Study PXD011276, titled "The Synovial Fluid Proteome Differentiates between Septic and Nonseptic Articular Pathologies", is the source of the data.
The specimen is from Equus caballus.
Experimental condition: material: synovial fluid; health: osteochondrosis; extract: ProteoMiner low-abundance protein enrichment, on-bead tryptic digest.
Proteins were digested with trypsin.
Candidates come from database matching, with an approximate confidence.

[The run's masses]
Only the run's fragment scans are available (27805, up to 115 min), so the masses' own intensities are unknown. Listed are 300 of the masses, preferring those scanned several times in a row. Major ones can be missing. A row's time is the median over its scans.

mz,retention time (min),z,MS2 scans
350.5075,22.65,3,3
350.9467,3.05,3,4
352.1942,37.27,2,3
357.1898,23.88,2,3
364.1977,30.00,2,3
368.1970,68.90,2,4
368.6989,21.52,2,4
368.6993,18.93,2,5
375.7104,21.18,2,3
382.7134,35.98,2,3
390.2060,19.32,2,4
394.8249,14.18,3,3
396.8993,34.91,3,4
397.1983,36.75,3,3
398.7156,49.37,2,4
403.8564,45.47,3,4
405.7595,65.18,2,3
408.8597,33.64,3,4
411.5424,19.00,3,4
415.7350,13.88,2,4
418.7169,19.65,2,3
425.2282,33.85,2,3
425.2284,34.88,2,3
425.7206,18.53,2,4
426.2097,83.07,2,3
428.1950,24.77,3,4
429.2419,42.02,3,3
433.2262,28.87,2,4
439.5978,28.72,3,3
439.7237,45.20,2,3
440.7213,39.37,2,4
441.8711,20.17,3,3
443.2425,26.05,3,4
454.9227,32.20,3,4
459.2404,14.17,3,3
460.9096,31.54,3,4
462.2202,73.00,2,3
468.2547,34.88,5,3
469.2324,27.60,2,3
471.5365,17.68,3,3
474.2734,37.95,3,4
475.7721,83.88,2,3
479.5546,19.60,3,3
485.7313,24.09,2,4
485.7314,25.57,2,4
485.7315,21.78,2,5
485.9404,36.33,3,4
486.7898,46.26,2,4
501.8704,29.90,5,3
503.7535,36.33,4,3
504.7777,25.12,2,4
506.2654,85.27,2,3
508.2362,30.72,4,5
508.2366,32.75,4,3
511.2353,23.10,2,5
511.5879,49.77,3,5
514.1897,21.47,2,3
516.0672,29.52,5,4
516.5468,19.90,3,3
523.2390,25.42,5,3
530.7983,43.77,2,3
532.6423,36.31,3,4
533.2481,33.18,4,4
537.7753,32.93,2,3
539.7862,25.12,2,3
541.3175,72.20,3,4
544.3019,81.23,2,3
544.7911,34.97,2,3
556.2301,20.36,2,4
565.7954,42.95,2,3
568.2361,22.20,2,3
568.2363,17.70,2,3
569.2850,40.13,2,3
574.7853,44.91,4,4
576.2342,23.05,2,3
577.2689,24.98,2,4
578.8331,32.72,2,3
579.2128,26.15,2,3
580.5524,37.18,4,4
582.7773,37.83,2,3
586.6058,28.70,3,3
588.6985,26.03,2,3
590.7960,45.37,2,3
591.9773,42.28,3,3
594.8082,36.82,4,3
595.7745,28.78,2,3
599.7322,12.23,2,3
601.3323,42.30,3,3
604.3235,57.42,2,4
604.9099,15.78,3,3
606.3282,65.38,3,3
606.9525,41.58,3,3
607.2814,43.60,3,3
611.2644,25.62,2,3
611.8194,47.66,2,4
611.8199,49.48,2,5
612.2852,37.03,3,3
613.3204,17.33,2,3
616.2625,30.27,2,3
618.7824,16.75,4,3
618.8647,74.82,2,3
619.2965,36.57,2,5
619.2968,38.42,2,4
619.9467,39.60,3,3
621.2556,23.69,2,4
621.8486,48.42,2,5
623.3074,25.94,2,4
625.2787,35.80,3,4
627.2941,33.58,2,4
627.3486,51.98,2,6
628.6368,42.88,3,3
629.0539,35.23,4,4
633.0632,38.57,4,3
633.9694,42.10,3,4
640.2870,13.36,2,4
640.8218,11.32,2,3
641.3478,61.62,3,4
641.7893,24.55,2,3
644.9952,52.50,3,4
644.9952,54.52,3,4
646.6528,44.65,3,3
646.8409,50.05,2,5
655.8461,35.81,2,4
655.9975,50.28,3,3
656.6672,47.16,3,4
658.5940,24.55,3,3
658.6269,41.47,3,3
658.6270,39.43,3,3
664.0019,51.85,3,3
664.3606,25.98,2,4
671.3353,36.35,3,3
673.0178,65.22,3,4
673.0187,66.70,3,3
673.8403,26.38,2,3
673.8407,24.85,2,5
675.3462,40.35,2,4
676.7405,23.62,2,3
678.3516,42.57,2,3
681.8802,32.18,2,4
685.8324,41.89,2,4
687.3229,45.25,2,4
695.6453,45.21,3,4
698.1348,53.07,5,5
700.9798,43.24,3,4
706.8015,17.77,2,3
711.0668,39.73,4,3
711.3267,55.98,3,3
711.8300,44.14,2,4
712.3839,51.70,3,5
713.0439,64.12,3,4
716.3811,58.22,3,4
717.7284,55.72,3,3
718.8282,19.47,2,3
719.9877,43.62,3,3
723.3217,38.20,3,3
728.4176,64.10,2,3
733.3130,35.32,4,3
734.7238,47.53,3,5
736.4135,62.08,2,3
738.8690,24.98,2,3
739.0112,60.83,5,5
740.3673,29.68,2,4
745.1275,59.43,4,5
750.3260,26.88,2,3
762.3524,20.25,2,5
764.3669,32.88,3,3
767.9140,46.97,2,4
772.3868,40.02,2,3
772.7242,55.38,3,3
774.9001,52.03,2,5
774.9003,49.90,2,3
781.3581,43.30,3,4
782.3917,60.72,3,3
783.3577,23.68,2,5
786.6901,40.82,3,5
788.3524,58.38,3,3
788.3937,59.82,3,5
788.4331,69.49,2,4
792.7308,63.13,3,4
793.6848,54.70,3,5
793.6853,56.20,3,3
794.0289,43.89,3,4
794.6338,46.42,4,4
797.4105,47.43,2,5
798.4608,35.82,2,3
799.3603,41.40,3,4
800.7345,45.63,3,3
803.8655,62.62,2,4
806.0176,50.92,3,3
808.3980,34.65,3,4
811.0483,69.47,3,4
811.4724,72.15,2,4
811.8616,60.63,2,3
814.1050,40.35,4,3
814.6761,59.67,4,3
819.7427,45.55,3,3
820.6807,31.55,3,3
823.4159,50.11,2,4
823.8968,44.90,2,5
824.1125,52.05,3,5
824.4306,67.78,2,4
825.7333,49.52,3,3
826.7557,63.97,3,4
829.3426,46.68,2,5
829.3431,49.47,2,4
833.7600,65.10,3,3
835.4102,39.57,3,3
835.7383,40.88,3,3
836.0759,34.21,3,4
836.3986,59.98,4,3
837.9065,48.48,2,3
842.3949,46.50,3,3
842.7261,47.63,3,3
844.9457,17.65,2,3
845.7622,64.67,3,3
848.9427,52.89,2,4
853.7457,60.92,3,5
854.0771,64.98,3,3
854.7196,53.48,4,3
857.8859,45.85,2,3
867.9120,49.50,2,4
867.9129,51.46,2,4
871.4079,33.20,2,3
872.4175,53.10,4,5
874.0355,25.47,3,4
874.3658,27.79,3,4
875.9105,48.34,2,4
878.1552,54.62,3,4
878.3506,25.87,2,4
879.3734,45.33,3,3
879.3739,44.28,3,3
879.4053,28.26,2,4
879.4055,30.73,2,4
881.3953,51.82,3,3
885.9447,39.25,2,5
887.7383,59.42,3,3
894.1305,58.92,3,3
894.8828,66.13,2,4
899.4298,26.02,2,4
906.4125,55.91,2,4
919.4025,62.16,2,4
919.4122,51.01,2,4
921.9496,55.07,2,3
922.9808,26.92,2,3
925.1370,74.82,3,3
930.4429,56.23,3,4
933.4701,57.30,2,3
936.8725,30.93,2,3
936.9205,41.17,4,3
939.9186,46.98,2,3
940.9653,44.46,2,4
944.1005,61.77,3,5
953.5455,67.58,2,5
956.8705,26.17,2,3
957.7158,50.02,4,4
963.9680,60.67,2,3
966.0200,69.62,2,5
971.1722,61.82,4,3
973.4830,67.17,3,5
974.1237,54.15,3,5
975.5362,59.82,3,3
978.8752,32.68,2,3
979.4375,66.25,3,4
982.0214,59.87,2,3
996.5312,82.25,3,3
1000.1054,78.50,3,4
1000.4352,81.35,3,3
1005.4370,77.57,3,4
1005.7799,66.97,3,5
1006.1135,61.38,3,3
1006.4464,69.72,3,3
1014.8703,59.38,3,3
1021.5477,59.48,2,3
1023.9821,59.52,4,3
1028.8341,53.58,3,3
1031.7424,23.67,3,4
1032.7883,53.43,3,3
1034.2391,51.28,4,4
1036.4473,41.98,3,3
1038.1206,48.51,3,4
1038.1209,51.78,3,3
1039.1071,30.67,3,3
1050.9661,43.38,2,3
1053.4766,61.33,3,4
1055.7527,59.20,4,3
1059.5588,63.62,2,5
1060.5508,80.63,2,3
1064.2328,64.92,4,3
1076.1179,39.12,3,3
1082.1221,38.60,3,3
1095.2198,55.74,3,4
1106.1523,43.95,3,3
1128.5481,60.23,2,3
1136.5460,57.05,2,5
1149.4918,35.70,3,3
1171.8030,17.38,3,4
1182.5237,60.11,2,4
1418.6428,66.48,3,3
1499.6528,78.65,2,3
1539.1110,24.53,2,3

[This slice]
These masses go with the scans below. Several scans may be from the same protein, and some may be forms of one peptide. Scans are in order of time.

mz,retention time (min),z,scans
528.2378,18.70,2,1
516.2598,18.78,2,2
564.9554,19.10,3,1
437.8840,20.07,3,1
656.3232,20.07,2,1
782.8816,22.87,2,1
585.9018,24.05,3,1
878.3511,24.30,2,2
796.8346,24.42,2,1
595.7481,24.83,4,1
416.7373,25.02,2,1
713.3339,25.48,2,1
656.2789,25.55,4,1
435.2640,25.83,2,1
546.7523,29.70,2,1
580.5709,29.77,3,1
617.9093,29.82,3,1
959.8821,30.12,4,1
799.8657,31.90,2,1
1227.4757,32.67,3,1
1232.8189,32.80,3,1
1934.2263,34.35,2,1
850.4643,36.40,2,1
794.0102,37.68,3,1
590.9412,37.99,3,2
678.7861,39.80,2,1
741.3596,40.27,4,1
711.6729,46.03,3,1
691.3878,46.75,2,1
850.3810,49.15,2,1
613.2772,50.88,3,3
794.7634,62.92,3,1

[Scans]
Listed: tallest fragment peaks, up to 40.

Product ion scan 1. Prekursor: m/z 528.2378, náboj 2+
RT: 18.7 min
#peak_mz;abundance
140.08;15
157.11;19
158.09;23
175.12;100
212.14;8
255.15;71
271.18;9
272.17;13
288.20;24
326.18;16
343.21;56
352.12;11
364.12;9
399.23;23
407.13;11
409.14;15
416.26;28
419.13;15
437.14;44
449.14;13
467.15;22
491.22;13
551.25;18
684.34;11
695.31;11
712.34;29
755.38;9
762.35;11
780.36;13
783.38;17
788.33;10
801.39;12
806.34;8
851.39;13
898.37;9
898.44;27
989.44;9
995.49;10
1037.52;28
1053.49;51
Call: SSTGPGEQLR with an aluminium ion in place of three protons (+23.958 Da) (unlocalised)
Confidence in the match: 40%
Alternatives: anything else (60%)
Peak labels: y1-18 157.11, y1-17 158.09, y1 175.12, y2-17 271.18, y2 288.20, y3-17 399.23, y3 416.26, y4-18 551.25, y7-18 762.35, y7 780.36

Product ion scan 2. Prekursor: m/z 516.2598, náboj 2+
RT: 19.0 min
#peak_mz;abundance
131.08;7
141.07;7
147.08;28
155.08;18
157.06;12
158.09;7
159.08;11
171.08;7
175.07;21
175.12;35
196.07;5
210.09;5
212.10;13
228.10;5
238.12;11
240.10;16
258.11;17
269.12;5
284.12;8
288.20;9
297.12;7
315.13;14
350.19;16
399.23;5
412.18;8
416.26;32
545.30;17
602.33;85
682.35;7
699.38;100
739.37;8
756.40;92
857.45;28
Call: SSTGPGEQLR
Confidence in the match: 99%
Peak labels: TG-28 internal 131.08, TG-18 internal 141.07, a2 147.08, GP internal 155.08, b2-18 157.06, y1-17 158.09, TG internal 159.08, b2 175.07, y1 175.12, GPG internal 212.10, b3-18 258.11, PGE internal 284.12, y2 288.20, b4-18 315.13, y6^2 350.19, y3-17 399.23, b5-18 412.18, y3 416.26, y4 545.30, y5 602.33, y6-17 682.35, y6 699.38, y7-17 739.37, y7 756.40, y8 857.45

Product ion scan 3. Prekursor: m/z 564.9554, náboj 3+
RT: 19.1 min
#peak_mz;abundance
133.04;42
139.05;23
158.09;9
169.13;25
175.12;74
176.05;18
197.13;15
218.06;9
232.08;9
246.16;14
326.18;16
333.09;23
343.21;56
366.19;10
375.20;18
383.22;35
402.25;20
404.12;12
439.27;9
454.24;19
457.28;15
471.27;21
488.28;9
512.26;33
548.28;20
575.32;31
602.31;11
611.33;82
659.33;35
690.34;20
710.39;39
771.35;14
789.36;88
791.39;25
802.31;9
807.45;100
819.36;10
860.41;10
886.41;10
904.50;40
Call: KGTVAC[Carbamidomethyl]GDPPVVEHAR
Confidence in the match: 99%
Peak labels: immonium C(cam) 133.04, y1-17 158.09, PV-28 internal 169.13, y1 175.12, PV internal 197.13, C[Carbamidomethyl]G internal 218.06, AC[Carbamidomethyl] internal 232.08, y2 246.16, C[Carbamidomethyl]GD internal 333.09, y3-17 366.19, y3 383.22, AC[Carbamidomethyl]GD internal 404.12, b5-18 439.27, b5 457.28, y4 512.26, y5 611.33, y6 710.39, b8-18 771.35, b8 789.36, y7 807.45, b9 886.41, y8 904.50

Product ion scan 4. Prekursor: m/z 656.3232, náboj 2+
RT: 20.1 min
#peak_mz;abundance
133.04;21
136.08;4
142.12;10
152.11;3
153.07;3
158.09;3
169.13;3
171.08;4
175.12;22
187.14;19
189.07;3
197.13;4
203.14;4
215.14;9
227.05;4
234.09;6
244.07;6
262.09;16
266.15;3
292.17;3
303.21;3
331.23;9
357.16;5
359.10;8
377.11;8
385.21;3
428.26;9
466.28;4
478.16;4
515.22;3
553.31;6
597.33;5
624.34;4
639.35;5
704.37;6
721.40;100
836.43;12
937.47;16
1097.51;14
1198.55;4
Call: ITC[Carbamidomethyl]TDPASYKR
Confidence in the match: 99%
Peak labels: immonium C(cam) 133.04, immonium Y 136.08, y1-17 158.09, y1 175.12, a2 187.14, b2-18 197.13, b2 215.14, TC[Carbamidomethyl]-28 internal 234.09, TC[Carbamidomethyl]-18 internal 244.07, TC[Carbamidomethyl] internal 262.09, YK internal 292.17, y2 303.21, b3-18 357.16, C[Carbamidomethyl]TD-18 internal 359.10, C[Carbamidomethyl]TD internal 377.11, y3 466.28, TC[Carbamidomethyl]TD internal 478.16, y4 553.31, y5 624.34, y6-17 704.37, y6 721.40, y7 836.43, y8 937.47, y9 1097.51, y10 1198.55

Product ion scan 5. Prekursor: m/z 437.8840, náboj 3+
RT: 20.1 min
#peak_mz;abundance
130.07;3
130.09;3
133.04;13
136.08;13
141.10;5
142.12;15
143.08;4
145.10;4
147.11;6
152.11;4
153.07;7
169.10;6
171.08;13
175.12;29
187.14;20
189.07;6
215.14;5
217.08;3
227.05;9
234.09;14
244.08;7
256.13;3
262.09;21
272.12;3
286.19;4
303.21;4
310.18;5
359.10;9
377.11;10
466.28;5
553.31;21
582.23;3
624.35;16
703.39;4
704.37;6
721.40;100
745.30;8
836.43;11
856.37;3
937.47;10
Same neutral mass as scan 4, in a different charge state and at about the same time. Recurring here: that scan's y1, y2, y3, y4, y5, y6, y7 and y8.
Call: ITC[Carbamidomethyl]TDPASYKR
Confidence in the match: 99%
Peak labels: immonium C(cam) 133.04, immonium Y 136.08, PA-28 internal 141.10, PA internal 169.10, y1 175.12, a2 187.14, b2 215.14, TD internal 217.08, TC[Carbamidomethyl]-28 internal 234.09, TC[Carbamidomethyl]-18 internal 244.08, PAS internal 256.13, TC[Carbamidomethyl] internal 262.09, y2-17 286.19, y2 303.21, C[Carbamidomethyl]TD-18 internal 359.10, C[Carbamidomethyl]TD internal 377.11, y3 466.28, y4 553.31, y5 624.35, y6-18 703.39, y6-17 704.37, y6 721.40, y7 836.43, y8 937.47

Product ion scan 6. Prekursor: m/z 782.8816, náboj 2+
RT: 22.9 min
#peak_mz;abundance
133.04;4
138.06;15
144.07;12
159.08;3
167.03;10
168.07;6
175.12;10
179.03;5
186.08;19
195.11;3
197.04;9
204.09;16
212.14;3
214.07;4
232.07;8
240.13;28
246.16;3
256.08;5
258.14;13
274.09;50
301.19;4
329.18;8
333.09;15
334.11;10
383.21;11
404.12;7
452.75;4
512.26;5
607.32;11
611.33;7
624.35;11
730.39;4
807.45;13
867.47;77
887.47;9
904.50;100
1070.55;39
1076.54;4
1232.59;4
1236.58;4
Against scan 3, this peptide measures about 128.10 Da lighter. Recurring here: that scan's y1, y2, y3, y4, y5, y7 and y8. Moved by the same mass: that scan's b5 to 329.18 (b4 here).
Call: GTVAC[Carbamidomethyl]GDPPVVEHAR
Confidence in the match: 99%
Peak labels: immonium C(cam) 133.04, b2 159.08, y1 175.12, b3-18 240.13, y2 246.16, b3 258.14, a4 301.19, b4 329.18, C[Carbamidomethyl]GD internal 333.09, y3 383.21, AC[Carbamidomethyl]GD internal 404.12, y8^2 452.75, y4 512.26, y5 611.33, y7 807.45, y8-17 887.47, y8 904.50, y10 1076.54, y11 1236.58

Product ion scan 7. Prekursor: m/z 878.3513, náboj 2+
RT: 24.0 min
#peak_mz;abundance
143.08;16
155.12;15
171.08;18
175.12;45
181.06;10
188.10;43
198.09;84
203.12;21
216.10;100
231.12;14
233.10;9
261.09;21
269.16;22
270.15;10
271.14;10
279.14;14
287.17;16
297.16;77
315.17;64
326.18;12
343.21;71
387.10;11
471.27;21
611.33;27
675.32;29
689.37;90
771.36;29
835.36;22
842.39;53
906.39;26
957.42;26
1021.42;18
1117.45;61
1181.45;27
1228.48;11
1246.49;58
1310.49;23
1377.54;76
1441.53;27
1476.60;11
Call: NTVMEC[Carbamidomethyl]DAC[Carbamidomethyl]GM[Oxidation]QPAR
Confidence in the match: 99%
Peak labels: y1 175.12, a2 188.10, b2-18 198.09, VM-28 internal 203.12, b2 216.10, VM internal 231.12, ME-28 internal 233.10, ME internal 261.09, a3 287.17, b3-18 297.16, b3 315.17, y3-17 326.18, y3 343.21, y4 471.27, y6-64 611.33, y6 675.32, y7-64 771.36, y7 835.36, y8-64 842.39, y8 906.39, y9-64 957.42, y9 1021.42, y10-64 1117.45, y10 1181.45, y11-64 1246.49, y11 1310.49, y12-64 1377.54, y12 1441.53, y13-64 1476.60

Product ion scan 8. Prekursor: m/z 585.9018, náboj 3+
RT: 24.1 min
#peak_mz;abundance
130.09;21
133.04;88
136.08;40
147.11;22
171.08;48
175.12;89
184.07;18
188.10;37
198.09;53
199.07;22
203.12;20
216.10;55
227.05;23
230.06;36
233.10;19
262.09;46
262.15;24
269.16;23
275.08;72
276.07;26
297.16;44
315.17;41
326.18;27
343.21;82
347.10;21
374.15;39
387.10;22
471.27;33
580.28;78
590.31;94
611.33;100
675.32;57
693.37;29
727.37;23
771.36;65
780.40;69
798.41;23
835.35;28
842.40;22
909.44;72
The same neutral mass as scan 7, at another charge and at about the same time. The peaks in common include scan 7's b2, b3, y1, y3, y4, y6 and y7.
Call: NTVMEC[Carbamidomethyl]DAC[Carbamidomethyl]GM[Oxidation]QPAR
Confidence in the match: 99%
Peak labels: immonium C(cam) 133.04, y1 175.12, a2 188.10, b2-18 198.09, b2-17 199.07, b2 216.10, b3-18 297.16, b3 315.17, y3-17 326.18, y3 343.21, C[Carbamidomethyl]DA internal 347.10, y4 471.27, y6-64 611.33, y6 675.32, y7-64 771.36, y7 835.35, y8-64 842.40
Probable second peptide in the scan: TC[Carbamidomethyl]ESLGAGGYR (2+, m/z 585.76): b2 262.09, y6 580.28, y7 693.37, y8 780.40, y9 909.44

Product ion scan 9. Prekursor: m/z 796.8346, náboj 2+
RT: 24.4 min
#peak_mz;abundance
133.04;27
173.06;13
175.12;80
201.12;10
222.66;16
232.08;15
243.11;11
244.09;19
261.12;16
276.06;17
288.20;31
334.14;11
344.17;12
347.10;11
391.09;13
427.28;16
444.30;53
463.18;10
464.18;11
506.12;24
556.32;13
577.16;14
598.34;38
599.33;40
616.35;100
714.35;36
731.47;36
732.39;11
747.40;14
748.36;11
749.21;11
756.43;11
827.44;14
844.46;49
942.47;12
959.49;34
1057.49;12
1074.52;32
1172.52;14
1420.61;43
Call: GDAC[Carbamidomethyl]DDDIDGDRIR
Confidence in the match: 99%
Peak labels: immonium C(cam) 133.04, b2 173.06, y1 175.12, AC[Carbamidomethyl] internal 232.08, b3 244.09, C[Carbamidomethyl]D internal 276.06, y2 288.20, DAC[Carbamidomethyl] internal 347.10, C[Carbamidomethyl]DD internal 391.09, y3-17 427.28, y3 444.30, C[Carbamidomethyl]DDD internal 506.12, y5-18 598.34, y5-17 599.33, y5 616.35, y6-17 714.35, b7 749.21, y7-17 827.44, y7 844.46, y8-17 942.47, y8 959.49, y9-17 1057.49, y9 1074.52, y10-17 1172.52, y12 1420.61

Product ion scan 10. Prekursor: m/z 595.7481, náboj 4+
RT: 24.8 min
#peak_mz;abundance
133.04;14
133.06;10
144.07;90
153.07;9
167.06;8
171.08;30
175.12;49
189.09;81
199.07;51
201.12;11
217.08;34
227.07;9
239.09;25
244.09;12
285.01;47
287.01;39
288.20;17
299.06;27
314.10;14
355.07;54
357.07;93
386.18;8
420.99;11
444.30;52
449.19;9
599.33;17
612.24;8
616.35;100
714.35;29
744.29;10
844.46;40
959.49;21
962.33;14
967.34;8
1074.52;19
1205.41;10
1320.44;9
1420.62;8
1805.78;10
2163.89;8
Against scan 9, the neutral mass is about 787.31 Da heavier. The peaks in common include that scan's y1, y2, y3, y5, y7, y8, y9 and y12.
Call: DTDQDGRGDAC[Carbamidomethyl]DDDIDGDRIR
Confidence in the match: 99%
Peak labels: immonium C(cam) 133.04, y1 175.12, a2 189.09, b2-18 199.07, b2 217.08, DQ internal 244.09, y2 288.20, b3-18 314.10, DGRG internal 386.18, y3 444.30, y5-17 599.33, y5 616.35, y6-17 714.35, y7 844.46, y8 959.49, y9 1074.52, y12 1420.62, y16 1805.78, y19 2163.89

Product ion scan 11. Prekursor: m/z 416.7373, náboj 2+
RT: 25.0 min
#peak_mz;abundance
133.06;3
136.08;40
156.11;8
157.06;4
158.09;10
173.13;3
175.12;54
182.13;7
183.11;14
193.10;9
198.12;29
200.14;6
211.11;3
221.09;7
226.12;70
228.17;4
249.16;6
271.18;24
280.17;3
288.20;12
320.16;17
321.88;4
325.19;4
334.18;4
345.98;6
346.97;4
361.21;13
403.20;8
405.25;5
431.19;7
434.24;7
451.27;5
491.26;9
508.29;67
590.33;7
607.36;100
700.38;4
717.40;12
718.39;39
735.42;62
Call: PQVGYIR
Confidence in the match: 99%
Peak labels: immonium Y 136.08, y1-17 158.09, y1 175.12, GY-28 internal 193.10, a2 198.12, GY internal 221.09, b2 226.12, y2-17 271.18, y2 288.20, VGY internal 320.16, b3 325.19, GYI internal 334.18, y3-17 434.24, y3 451.27, y4-17 491.26, y4 508.29, y5-17 590.33, y5 607.36, y6-17 718.39, y6 735.42

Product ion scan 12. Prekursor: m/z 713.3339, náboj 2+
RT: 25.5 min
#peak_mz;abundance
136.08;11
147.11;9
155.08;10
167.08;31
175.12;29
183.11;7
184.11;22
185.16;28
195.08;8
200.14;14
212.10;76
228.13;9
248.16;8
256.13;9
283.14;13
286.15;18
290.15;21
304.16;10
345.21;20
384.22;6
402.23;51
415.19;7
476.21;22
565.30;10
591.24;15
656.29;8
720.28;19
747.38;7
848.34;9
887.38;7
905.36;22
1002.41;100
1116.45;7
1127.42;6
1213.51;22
Call: LVPNPGQEDADRD
Confidence in the match: 99%
Peak labels: a2 185.16, PGQ internal 283.14, y2 290.15, y4 476.21, y5 591.24, y6 720.28, y7 848.34, y8 905.36, y9 1002.41, y10 1116.45, y11 1213.51

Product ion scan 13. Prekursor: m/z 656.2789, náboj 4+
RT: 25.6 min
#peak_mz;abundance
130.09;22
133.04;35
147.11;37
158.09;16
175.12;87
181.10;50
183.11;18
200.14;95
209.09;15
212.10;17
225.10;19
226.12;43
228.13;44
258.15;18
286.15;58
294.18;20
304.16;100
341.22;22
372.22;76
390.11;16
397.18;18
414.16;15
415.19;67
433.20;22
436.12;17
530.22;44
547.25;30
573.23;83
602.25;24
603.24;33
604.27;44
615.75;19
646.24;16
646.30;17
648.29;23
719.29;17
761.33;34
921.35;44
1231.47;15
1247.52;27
Call: VPNSDQKDSDGDGIGDVC[Carbamidomethyl]DNC[Carbamidomethyl]PQK selected as M+2
Confidence in the match: 60%
Alternatives: anything else (40%)
Peak labels: y1-17 130.09, immonium C(cam) 133.04, y1 147.11, y2-17 258.15, y3 372.22, y5 646.30, y6 761.33, y7 921.35

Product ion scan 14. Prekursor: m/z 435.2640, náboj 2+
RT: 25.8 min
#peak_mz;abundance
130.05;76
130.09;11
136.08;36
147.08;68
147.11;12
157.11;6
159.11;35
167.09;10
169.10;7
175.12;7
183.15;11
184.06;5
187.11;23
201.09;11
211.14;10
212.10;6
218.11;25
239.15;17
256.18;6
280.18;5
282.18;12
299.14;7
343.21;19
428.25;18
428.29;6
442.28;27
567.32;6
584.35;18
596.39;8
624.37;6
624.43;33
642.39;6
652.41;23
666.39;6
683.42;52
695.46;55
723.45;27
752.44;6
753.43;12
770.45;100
Call: VSVRPLAQ
Confidence in the match: 99%
Peak labels: y1-17 130.05, y1 147.08, a2 159.11, b2-18 169.10, PL-28 internal 183.15, b2 187.11, y2-17 201.09, PL internal 211.14, y2 218.11, VR internal 256.18, PLA internal 282.18, SVR internal 343.21, y4 428.25, b4 442.28, y5-17 567.32, y5 584.35, b6 652.41, y6-17 666.39, y6 683.42, a7 695.46, b7 723.45, y7-18 752.44, y7-17 753.43, y7 770.45

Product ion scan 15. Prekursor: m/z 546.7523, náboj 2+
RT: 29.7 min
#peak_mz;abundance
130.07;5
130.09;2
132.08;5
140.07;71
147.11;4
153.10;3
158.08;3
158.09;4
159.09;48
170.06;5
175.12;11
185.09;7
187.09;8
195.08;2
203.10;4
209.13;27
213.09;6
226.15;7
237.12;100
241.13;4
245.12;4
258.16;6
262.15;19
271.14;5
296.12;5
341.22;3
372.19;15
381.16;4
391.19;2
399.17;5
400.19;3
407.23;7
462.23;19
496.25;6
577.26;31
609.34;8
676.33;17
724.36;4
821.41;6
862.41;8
Call: ETWVDAESR
Confidence in the match: 99%
Peak labels: y1-17 158.09, immonium W 159.09, y1 175.12, a2 203.10, b2-18 213.09, y2-17 245.12, y2 262.15, y3 391.19, b3-18 399.17, y4 462.23, y5 577.26, y6 676.33, y7 862.41

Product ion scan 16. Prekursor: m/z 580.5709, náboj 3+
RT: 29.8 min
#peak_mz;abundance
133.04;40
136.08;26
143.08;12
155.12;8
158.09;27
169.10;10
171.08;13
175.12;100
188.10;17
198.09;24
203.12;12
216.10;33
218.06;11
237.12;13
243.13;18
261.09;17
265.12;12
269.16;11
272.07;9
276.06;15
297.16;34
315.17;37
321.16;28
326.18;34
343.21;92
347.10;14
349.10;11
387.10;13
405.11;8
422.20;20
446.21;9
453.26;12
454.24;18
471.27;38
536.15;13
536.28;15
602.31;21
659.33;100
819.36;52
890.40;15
Against scan 8, the neutral mass is about 15.99 Da lighter. Shared peaks include that scan's b2, b3, y1, y3 and y4. Moved by the same mass: scan 8's y6 to 659.33, y7 to 819.36.
Call: NTVMEC[Carbamidomethyl]DAC[Carbamidomethyl]GMQPAR
Confidence in the match: 99%
Peak labels: immonium C(cam) 133.04, y1-17 158.09, PA internal 169.10, y1 175.12, a2 188.10, b2-18 198.09, b2 216.10, C[Carbamidomethyl]G internal 218.06, ME internal 261.09, C[Carbamidomethyl]D internal 276.06, b3-18 297.16, b3 315.17, y3-17 326.18, y3 343.21, C[Carbamidomethyl]DA internal 347.10, C[Carbamidomethyl]GM internal 349.10, EC[Carbamidomethyl]D-18 internal 387.10, EC[Carbamidomethyl]D internal 405.11, b4 446.21, y4-18 453.26, y4-17 454.24, y4 471.27, MEC[Carbamidomethyl]D internal 536.15, y5 602.31, y6 659.33, y7 819.36, y8 890.40

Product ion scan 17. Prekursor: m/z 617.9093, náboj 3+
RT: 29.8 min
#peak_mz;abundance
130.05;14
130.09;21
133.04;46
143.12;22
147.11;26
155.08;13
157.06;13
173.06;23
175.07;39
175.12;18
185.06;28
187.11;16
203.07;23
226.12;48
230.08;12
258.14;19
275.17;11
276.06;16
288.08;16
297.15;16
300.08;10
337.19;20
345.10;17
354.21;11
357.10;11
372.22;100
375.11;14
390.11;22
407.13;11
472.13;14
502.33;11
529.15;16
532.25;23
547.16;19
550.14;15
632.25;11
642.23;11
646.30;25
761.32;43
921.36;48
Call: DSDGDGIGDVC[Carbamidomethyl]DNC[Carbamidomethyl]PQK
Confidence in the match: 99%
Peak labels: y1-17 130.09, immonium C(cam) 133.04, y1 147.11, DG internal 173.06, a2 175.07, b2-18 185.06, b2 203.07, PQ internal 226.12, DN internal 230.08, y2-17 258.14, y2 275.17, C[Carbamidomethyl]D internal 276.06, DGD internal 288.08, b3-18 300.08, DGDG internal 345.10, y3-18 354.21, b4-18 357.10, y3 372.22, b4 375.11, C[Carbamidomethyl]DN internal 390.11, b5-18 472.13, b6-18 529.15, y4 532.25, b6 547.16, C[Carbamidomethyl]DNC[Carbamidomethyl] internal 550.14, b7-18 642.23, y5 646.30, y6 761.32, y7 921.36

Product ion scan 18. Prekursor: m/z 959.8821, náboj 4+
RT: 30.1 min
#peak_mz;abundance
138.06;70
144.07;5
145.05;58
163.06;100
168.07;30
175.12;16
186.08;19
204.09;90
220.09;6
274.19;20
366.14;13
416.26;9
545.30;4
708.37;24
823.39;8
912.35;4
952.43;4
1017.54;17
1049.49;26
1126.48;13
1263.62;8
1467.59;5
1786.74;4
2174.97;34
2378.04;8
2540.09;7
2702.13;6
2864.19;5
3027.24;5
Call: YRC[Carbamidomethyl]N[Glycan:HexNAc2Hex9]DTIPEDYEIQR
Confidence in the match: 90%
Peak labels: ox HexNAc fragment 138.06, ox HexNAc fragment 144.07, ox HexNAc-2H2O 168.07, y1 175.12, ox HexNAc-H2O 186.08, ox HexNAc 204.09, ox HexHexNAc 366.14, y3 416.26, y4 545.30, y5 708.37, y6 823.39, y7 952.43, y8 1049.49, y10 1263.62, Y1 2174.97, Y2 2378.04, Y3 2540.09, Y4 2702.13, Y5 2864.19

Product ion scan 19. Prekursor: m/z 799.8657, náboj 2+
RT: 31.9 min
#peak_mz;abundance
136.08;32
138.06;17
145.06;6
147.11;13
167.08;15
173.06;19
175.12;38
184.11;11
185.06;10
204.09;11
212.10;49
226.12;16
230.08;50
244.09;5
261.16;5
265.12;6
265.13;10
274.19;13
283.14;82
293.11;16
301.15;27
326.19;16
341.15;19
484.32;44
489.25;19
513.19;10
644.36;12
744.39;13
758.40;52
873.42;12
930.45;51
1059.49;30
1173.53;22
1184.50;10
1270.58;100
Call: GDGVPNEGDNC[Carbamidomethyl]PLVR
Confidence in the match: 99%
Peak labels: a2 145.06, b2 173.06, y1 175.12, PN-28 internal 184.11, PN internal 212.10, b3 230.08, NE internal 244.09, y2 274.19, PNE internal 341.15, y4 484.32, PNEGD internal 513.19, y5 644.36, y6 758.40, y7 873.42, y8 930.45, y9 1059.49, y10 1173.53, y11 1270.58

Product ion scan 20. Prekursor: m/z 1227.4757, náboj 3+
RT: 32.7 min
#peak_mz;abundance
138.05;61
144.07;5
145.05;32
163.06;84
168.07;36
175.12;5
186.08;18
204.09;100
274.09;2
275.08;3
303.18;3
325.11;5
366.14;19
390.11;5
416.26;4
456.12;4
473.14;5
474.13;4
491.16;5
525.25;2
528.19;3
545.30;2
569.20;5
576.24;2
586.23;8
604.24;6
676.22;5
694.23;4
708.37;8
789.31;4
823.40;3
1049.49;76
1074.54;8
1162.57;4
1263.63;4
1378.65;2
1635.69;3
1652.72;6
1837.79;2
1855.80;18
Call: C[Carbamidomethyl]N[Glycan:HexNAc2Hex10]DTIPEDYEIQR selected as M+1
Confidence in the match: 90%
Peak labels: ox HexNAc fragment 138.05, ox HexNAc fragment 144.07, ox HexNAc-2H2O 168.07, y1 175.12, ox HexNAc-H2O 186.08, ox HexNAc 204.09, b2 275.08, y2 303.18, ox HexHexNAc 366.14, b3 390.11, y3 416.26, b4-18 473.14, b4-17 474.13, b4 491.16, y8^2 525.25, ox Hex2HexNAc 528.19, y4 545.30, a5 576.24, b5-18 586.23, b5 604.24, y5 708.37, y6 823.40, y8 1049.49, y9 1162.57, y10 1263.63, y11 1378.65, Y0 1652.72, Y1 1855.80

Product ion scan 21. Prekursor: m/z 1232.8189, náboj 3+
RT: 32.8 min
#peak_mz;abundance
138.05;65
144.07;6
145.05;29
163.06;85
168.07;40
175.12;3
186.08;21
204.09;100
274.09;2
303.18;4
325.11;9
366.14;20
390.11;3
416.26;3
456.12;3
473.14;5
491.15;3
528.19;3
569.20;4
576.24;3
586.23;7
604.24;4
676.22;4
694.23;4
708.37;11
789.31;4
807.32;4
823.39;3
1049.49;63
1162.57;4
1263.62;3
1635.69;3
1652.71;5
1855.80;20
Call: C[Carbamidomethyl]NDTIPEDYEIQR carrying about 2044 Da of N-glycan of unsettled composition
Confidence in the match: 90%
Peak labels: ox HexNAc fragment 138.05, ox HexNAc fragment 144.07, ox HexNAc-2H2O 168.07, y1 175.12, ox HexNAc-H2O 186.08, ox HexNAc 204.09, ox NeuAc-H2O 274.09, y2 303.18, ox HexHexNAc 366.14, b3 390.11, y3 416.26, b4-18 473.14, b4 491.15, ox Hex2HexNAc 528.19, a5 576.24, b5-18 586.23, b5 604.24, y5 708.37, y6 823.39, y8 1049.49, y9 1162.57, y10 1263.62, Y0 1652.71, Y1 1855.80

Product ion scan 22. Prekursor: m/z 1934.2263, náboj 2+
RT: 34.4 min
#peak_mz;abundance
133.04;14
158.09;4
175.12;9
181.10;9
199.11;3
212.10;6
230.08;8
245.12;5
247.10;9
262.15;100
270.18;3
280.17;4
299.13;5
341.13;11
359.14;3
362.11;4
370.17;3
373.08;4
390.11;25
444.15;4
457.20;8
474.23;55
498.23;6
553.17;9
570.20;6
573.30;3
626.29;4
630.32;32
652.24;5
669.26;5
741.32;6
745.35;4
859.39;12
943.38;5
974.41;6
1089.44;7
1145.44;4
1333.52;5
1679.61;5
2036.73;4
Call: DNC[Carbamidomethyl]PTVPNSAQQDSDSDGQGDAC[Carbamidomethyl]DEDDDNDGVPDSR
Confidence in the match: 90%
Peak labels: immonium C(cam) 133.04, y1-17 158.09, y1 175.12, PT-18 internal 181.10, PT internal 199.11, PN internal 212.10, b2 230.08, y2-17 245.12, y2 262.15, PNS internal 299.13, C[Carbamidomethyl]PT-18 internal 341.13, C[Carbamidomethyl]PT internal 359.14, a3 362.11, PNSA internal 370.17, b3-17 373.08, b3 390.11, y4-17 457.20, y4 474.23, PNSAQ internal 498.23, b5-18 570.20, y5 573.30, PNSAQQ internal 626.29, y6 630.32, b6-18 669.26, y7 745.35, y8 859.39, y9 974.41, y10 1089.44, y12 1333.52, y15 1679.61, y19 2036.73

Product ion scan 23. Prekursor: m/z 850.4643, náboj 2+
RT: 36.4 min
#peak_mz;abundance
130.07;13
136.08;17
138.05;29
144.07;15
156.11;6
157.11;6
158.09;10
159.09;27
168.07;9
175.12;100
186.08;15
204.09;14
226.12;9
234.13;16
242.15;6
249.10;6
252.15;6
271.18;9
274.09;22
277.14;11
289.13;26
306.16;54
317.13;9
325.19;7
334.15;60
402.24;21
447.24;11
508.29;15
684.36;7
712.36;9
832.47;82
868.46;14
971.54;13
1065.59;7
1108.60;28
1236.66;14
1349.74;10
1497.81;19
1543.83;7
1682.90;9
Call: WFLQHRPQVGYIR
Confidence in the match: 99%
Peak labels: immonium Y 136.08, y1-18 157.11, y1-17 158.09, immonium W 159.09, y1 175.12, PQ internal 226.12, LQ internal 242.15, y2-17 271.18, a2 306.16, PQV internal 325.19, b2 334.15, b3 447.24, y4 508.29, a5 684.36, b5 712.36, y7 832.47, b6 868.46, y8-17 971.54, y9-17 1108.60, y10-17 1236.66, y11-17 1349.74

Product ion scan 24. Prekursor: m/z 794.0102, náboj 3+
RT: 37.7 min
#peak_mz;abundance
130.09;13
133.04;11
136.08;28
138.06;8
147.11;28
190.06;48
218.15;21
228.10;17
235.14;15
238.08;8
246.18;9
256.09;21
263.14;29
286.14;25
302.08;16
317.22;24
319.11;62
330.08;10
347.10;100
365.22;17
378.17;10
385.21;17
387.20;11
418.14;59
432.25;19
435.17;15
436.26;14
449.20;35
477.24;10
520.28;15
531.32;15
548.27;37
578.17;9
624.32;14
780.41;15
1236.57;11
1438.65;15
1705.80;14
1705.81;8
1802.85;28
Call: [Carbamidomethyl]-C[Carbamidomethyl]EAC[Carbamidomethyl]PPGYSGPTHEGVGMAFAK
Confidence in the match: 35%
Alternatives: anything else (65%)
Peak labels: y1-17 130.09, immonium C(cam) 133.04, immonium Y 136.08, y1 147.11, a1 190.06, y2 218.15, EGV internal 286.14, a2 319.11, b2 347.10, y3 365.22, b3 418.14, y4 436.26, b4 578.17, y6 624.32, y8 780.41, y17 1705.80, y18 1802.85

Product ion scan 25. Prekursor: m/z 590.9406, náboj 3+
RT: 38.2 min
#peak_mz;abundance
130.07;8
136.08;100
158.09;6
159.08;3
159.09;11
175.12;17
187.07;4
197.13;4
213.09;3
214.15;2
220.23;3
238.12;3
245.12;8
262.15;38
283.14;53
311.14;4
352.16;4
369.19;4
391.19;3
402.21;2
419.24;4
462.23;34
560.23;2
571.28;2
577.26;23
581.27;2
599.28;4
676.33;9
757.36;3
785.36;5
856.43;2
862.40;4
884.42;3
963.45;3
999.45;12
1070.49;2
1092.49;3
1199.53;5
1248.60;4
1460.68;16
Relative to scan 15, this peptide measures about 678.31 Da heavier. Recurring here: scan 15's y1, y2, y3, y4, y5, y6 and y7.
Call: YFPDRETWVDAESR
Confidence in the match: 99%
Peak labels: immonium Y 136.08, y1-17 158.09, DA-28 internal 159.08, immonium W 159.09, y1 175.12, DA internal 187.07, PD internal 213.09, y2-17 245.12, y2 262.15, a2 283.14, b2 311.14, PDR internal 369.19, y3 391.19, y4 462.23, y5-17 560.23, y5 577.26, PDRET internal 599.28, y6 676.33, PDRETW internal 785.36, y7 862.40, y8 963.45, y9 1092.49, y10 1248.60, y12 1460.68

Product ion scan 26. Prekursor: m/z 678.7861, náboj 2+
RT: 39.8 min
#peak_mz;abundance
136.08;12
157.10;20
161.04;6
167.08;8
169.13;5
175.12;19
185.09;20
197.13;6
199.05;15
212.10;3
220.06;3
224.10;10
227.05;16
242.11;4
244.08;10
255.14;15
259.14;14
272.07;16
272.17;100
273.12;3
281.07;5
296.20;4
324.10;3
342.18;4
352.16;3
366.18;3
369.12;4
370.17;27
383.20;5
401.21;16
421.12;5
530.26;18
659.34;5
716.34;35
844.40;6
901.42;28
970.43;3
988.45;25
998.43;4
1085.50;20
Call: C[Carbamidomethyl]Q[Ammonia-loss]PSGQWEEPR
Confidence in the match: 90%
Peak labels: PS-28 internal 157.10, PS-18 internal 167.08, y1 175.12, PS internal 185.09, PSG-18 internal 224.10, PSG internal 242.11, a2 244.08, y2-17 255.14, b2 272.07, y2 272.17, SGQ internal 273.12, b3 369.12, PSGQ internal 370.17, y3-18 383.20, y3 401.21, y4 530.26, y5 716.34, y6 844.40, y7 901.42, y8-18 970.43, y8 988.45, y9 1085.50

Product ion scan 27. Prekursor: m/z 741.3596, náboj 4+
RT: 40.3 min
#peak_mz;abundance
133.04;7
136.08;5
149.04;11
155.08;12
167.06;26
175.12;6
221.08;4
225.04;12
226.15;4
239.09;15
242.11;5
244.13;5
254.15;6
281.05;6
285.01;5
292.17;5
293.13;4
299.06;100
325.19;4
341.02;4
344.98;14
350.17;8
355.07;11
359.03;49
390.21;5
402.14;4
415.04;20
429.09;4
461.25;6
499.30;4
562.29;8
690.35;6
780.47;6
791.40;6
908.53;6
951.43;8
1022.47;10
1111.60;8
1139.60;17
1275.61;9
Call: [Carbamidomethyl]-VSVRPLAQC[Carbamidomethyl]APGSC[Carbamidomethyl]FPGVAC[Carbamidomethyl]TQTASGAR
Confidence in the match: 70%
Alternatives: anything else (30%)
Peak labels: immonium C(cam) 133.04, y1 175.12, PGS internal 242.11, b2 244.13, PGV internal 254.15, b3-18 325.19, y4 390.21, PGSC[Carbamidomethyl] internal 402.14, y5 461.25, b4 499.30, y6 562.29, y7 690.35, b7 780.47, y8 791.40, b8 908.53, y9 951.43, y10 1022.47, a10 1111.60, b10 1139.60, y13 1275.61

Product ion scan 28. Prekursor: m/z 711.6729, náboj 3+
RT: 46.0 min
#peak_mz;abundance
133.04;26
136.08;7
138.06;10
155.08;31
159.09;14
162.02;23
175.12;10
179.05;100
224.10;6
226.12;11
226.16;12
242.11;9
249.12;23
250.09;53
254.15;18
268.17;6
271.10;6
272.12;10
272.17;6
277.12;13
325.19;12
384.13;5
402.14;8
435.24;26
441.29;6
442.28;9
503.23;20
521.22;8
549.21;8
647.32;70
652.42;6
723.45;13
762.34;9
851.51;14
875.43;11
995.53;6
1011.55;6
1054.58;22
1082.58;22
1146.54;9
Against scan 14, this peptide measures about 1263.48 Da heavier. The peaks in common include that scan's b4, b6 and b7.
Call: VSVRPLAQC[Carbamidomethyl]APGSC[Carbamidomethyl]FPGVAC[Carbamidomethyl]
Confidence in the match: 90%
Peak labels: immonium C(cam) 133.04, y1 179.05, PGS-18 internal 224.10, APG internal 226.12, PGS internal 242.11, y2 250.09, PGV internal 254.15, b3-18 268.17, PGVA internal 325.19, PGSC[Carbamidomethyl] internal 402.14, b4 442.28, y5 503.23, PGSC[Carbamidomethyl]F internal 549.21, b6 652.42, b7 723.45, b8 851.51, b9 1011.55, a10 1054.58, b10 1082.58

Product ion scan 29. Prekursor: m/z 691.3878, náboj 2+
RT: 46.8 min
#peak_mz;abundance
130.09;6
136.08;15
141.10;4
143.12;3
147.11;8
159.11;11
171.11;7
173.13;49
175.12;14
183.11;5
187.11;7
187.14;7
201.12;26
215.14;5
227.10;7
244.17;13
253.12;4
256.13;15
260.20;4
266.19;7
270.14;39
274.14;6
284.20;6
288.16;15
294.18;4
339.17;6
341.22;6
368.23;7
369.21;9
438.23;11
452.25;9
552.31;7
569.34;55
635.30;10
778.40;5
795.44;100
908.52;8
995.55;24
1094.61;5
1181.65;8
Call: SLSVSIPEPSPLR
Confidence in the match: 99%
Peak labels: SV-28 internal 159.11, a2 173.13, y1 175.12, b2-18 183.11, SV internal 187.11, b2 201.12, PE internal 227.10, SVS-18 internal 256.13, b3-18 270.14, SVS internal 274.14, b3 288.16, y3-17 368.23, b4-18 369.21, y5-17 552.31, y5 569.34, y7-17 778.40, y7 795.44, y8 908.52, y9 995.55, y10 1094.61, y11 1181.65

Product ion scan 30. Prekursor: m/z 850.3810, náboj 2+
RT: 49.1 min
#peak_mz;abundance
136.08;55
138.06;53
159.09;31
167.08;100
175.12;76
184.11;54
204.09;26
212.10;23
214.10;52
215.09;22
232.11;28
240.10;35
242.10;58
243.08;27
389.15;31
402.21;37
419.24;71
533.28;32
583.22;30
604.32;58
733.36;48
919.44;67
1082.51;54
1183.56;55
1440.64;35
Call: QMEQTYWQ[Deamidated]ANPFR
Confidence in the match: 99%
Peak labels: immonium Y 136.08, immonium W 159.09, y1 175.12, NP-28 internal 184.11, NP internal 212.10, a2 232.11, b2-18 242.10, b2-17 243.08, b3 389.15, y3-17 402.21, y3 419.24, y4 533.28, y5 604.32, y6 733.36, y7 919.44, y8 1082.51, y9 1183.56, y11 1440.64

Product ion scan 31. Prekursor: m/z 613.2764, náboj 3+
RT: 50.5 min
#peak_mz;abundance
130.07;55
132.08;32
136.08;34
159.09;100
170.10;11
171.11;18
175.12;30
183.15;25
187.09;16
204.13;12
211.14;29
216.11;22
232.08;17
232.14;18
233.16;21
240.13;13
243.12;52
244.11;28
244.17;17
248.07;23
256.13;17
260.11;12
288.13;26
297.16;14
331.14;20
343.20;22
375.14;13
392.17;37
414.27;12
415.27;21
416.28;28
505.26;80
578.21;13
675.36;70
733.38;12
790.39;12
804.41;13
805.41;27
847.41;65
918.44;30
Call: SC[Carbamidomethyl]VC[Carbamidomethyl]AVGWAGN[Deamidated]GLLC[Carbamidomethyl]GR
Confidence in the match: 99%
Peak labels: immonium W 159.09, AV internal 171.11, y1 175.12, GW-28 internal 216.11, C[Carbamidomethyl]A internal 232.08, y2 232.14, GW internal 244.11, b2 248.07, C[Carbamidomethyl]V internal 260.11, VC[Carbamidomethyl]A internal 331.14, y3-17 375.14, y3 392.17, y4 505.26, b5 578.21, y6 675.36, y7 790.39, y8 847.41, y9 918.44

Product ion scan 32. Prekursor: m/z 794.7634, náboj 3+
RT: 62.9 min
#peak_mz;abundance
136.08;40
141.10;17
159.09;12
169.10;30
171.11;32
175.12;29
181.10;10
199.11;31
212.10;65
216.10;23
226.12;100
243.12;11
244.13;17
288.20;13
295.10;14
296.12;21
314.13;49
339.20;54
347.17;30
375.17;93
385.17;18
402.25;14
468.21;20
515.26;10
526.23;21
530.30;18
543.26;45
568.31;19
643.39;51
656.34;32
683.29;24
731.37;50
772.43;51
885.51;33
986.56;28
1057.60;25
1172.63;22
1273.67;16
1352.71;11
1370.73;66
Call: [Carbamidomethyl]-VSLPNYPAIPTDATLELQNLR
Confidence in the match: 75%
Alternatives: anything else (25%)
Peak labels: immonium Y 136.08, PA-28 internal 141.10, PA internal 169.10, PT-28 internal 171.11, y1 175.12, PT-18 internal 181.10, PT internal 199.11, PN internal 212.10, b2-18 226.12, b2 244.13, y2 288.20, PTD-18 internal 296.12, PTD internal 314.13, b3-18 339.20, PNY internal 375.17, PTDA internal 385.17, y3 402.25, y4 530.30, PNYPA internal 543.26, b5 568.31, y5 643.39, PNYPAI internal 656.34, b6 731.37, y6 772.43, y7 885.51, y8 986.56, y9 1057.60, y10 1172.63, y11 1273.67, y12-18 1352.71, y12 1370.73

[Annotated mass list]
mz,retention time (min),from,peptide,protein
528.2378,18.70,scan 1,SSTGPGEQLR with an aluminium ion in place of three protons (+23.958 Da); the site is not settled (only a guess),"COMP, if the peptide is right"
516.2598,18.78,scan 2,SSTGPGEQLR,COMP
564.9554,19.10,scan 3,KGTVAC[Carbamidomethyl]GDPPVVEHAR,ACAN
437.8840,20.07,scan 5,ITC[Carbamidomethyl]TDPASYKR,ACAN
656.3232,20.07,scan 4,ITC[Carbamidomethyl]TDPASYKR,ACAN
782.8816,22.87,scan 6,GTVAC[Carbamidomethyl]GDPPVVEHAR,ACAN
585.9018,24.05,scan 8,NTVMEC[Carbamidomethyl]DAC[Carbamidomethyl]GM[Oxidation]QPAR,COMP
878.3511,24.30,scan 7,NTVMEC[Carbamidomethyl]DAC[Carbamidomethyl]GM[Oxidation]QPAR,COMP
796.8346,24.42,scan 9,GDAC[Carbamidomethyl]DDDIDGDRIR,COMP
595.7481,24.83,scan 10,DTDQDGRGDAC[Carbamidomethyl]DDDIDGDRIR,COMP
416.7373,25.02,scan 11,PQVGYIR,COMP
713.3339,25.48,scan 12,LVPNPGQEDADRD,COMP
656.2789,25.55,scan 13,VPNSDQKDSDGDGIGDVC[Carbamidomethyl]DNC[Carbamidomethyl]PQK selected as M+2 (uncertain),"COMP, if the peptide is right"
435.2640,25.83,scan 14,VSVRPLAQ,COMP
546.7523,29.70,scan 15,ETWVDAESR,ACAN
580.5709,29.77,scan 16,NTVMEC[Carbamidomethyl]DAC[Carbamidomethyl]GMQPAR,COMP
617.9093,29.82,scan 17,DSDGDGIGDVC[Carbamidomethyl]DNC[Carbamidomethyl]PQK,COMP
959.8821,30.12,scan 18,YRC[Carbamidomethyl]N[Glycan:HexNAc2Hex9]DTIPEDYEIQR,COMP
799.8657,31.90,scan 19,GDGVPNEGDNC[Carbamidomethyl]PLVR,COMP
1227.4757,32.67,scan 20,C[Carbamidomethyl]N[Glycan:HexNAc2Hex10]DTIPEDYEIQR selected as M+1,COMP
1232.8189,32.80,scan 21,C[Carbamidomethyl]NDTIPEDYEIQR plus an N-glycan near 2044 Da; its composition is open,COMP
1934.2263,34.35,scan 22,DNC[Carbamidomethyl]PTVPNSAQQDSDSDGQGDAC[Carbamidomethyl]DEDDDNDGVPDSR,COMP
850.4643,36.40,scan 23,WFLQHRPQVGYIR,COMP
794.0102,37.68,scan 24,[Carbamidomethyl]-C[Carbamidomethyl]EAC[Carbamidomethyl]PPGYSGPTHEGVGMAFAK (only a guess),"COMP, if the peptide is right"
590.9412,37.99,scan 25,YFPDRETWVDAESR,ACAN
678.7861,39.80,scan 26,C[Carbamidomethyl]Q[Ammonia-loss]PSGQWEEPR,ACAN
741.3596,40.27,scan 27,[Carbamidomethyl]-VSVRPLAQC[Carbamidomethyl]APGSC[Carbamidomethyl]FPGVAC[Carbamidomethyl]TQTASGAR (uncertain),"COMP, if the peptide is right"
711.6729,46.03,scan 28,VSVRPLAQC[Carbamidomethyl]APGSC[Carbamidomethyl]FPGVAC[Carbamidomethyl],COMP
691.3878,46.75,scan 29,SLSVSIPEPSPLR,ACAN
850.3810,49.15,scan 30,QMEQTYWQ[Deamidated]ANPFR,COMP
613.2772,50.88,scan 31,SC[Carbamidomethyl]VC[Carbamidomethyl]AVGWAGN[Deamidated]GLLC[Carbamidomethyl]GR,COMP
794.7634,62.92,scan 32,[Carbamidomethyl]-VSLPNYPAIPTDATLELQNLR (uncertain),"ACAN, if the peptide is right"

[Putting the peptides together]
- Scans 2, 7, 8, 9, 10, 11, 12, 14, 16, 17, 18, 19, 20, 21, 22, 23, 28, 30 and 31: 16 peptides of Cartilage oligomeric matrix protein (COMP, F6U3D3). These scans cover residues 69-83, 87-106, 256-272, 322-336, 365-385, 401-417, 450-485, 490-502, 620-632, 646-655, 688-700 and 743-757 of its 761 residues. Scans 1, 13, 24 and 27 may belong here too.
- Scans 3, 4, 5, 6, 15, 25, 26 and 29: 7 peptides of Aggrecan core protein (ACAN, F7C3C6). These scans cover residues 28-40, 2469-2482, 2577-2592 and 2625-2646 of its 2665 residues. Scan 32 may belong here too.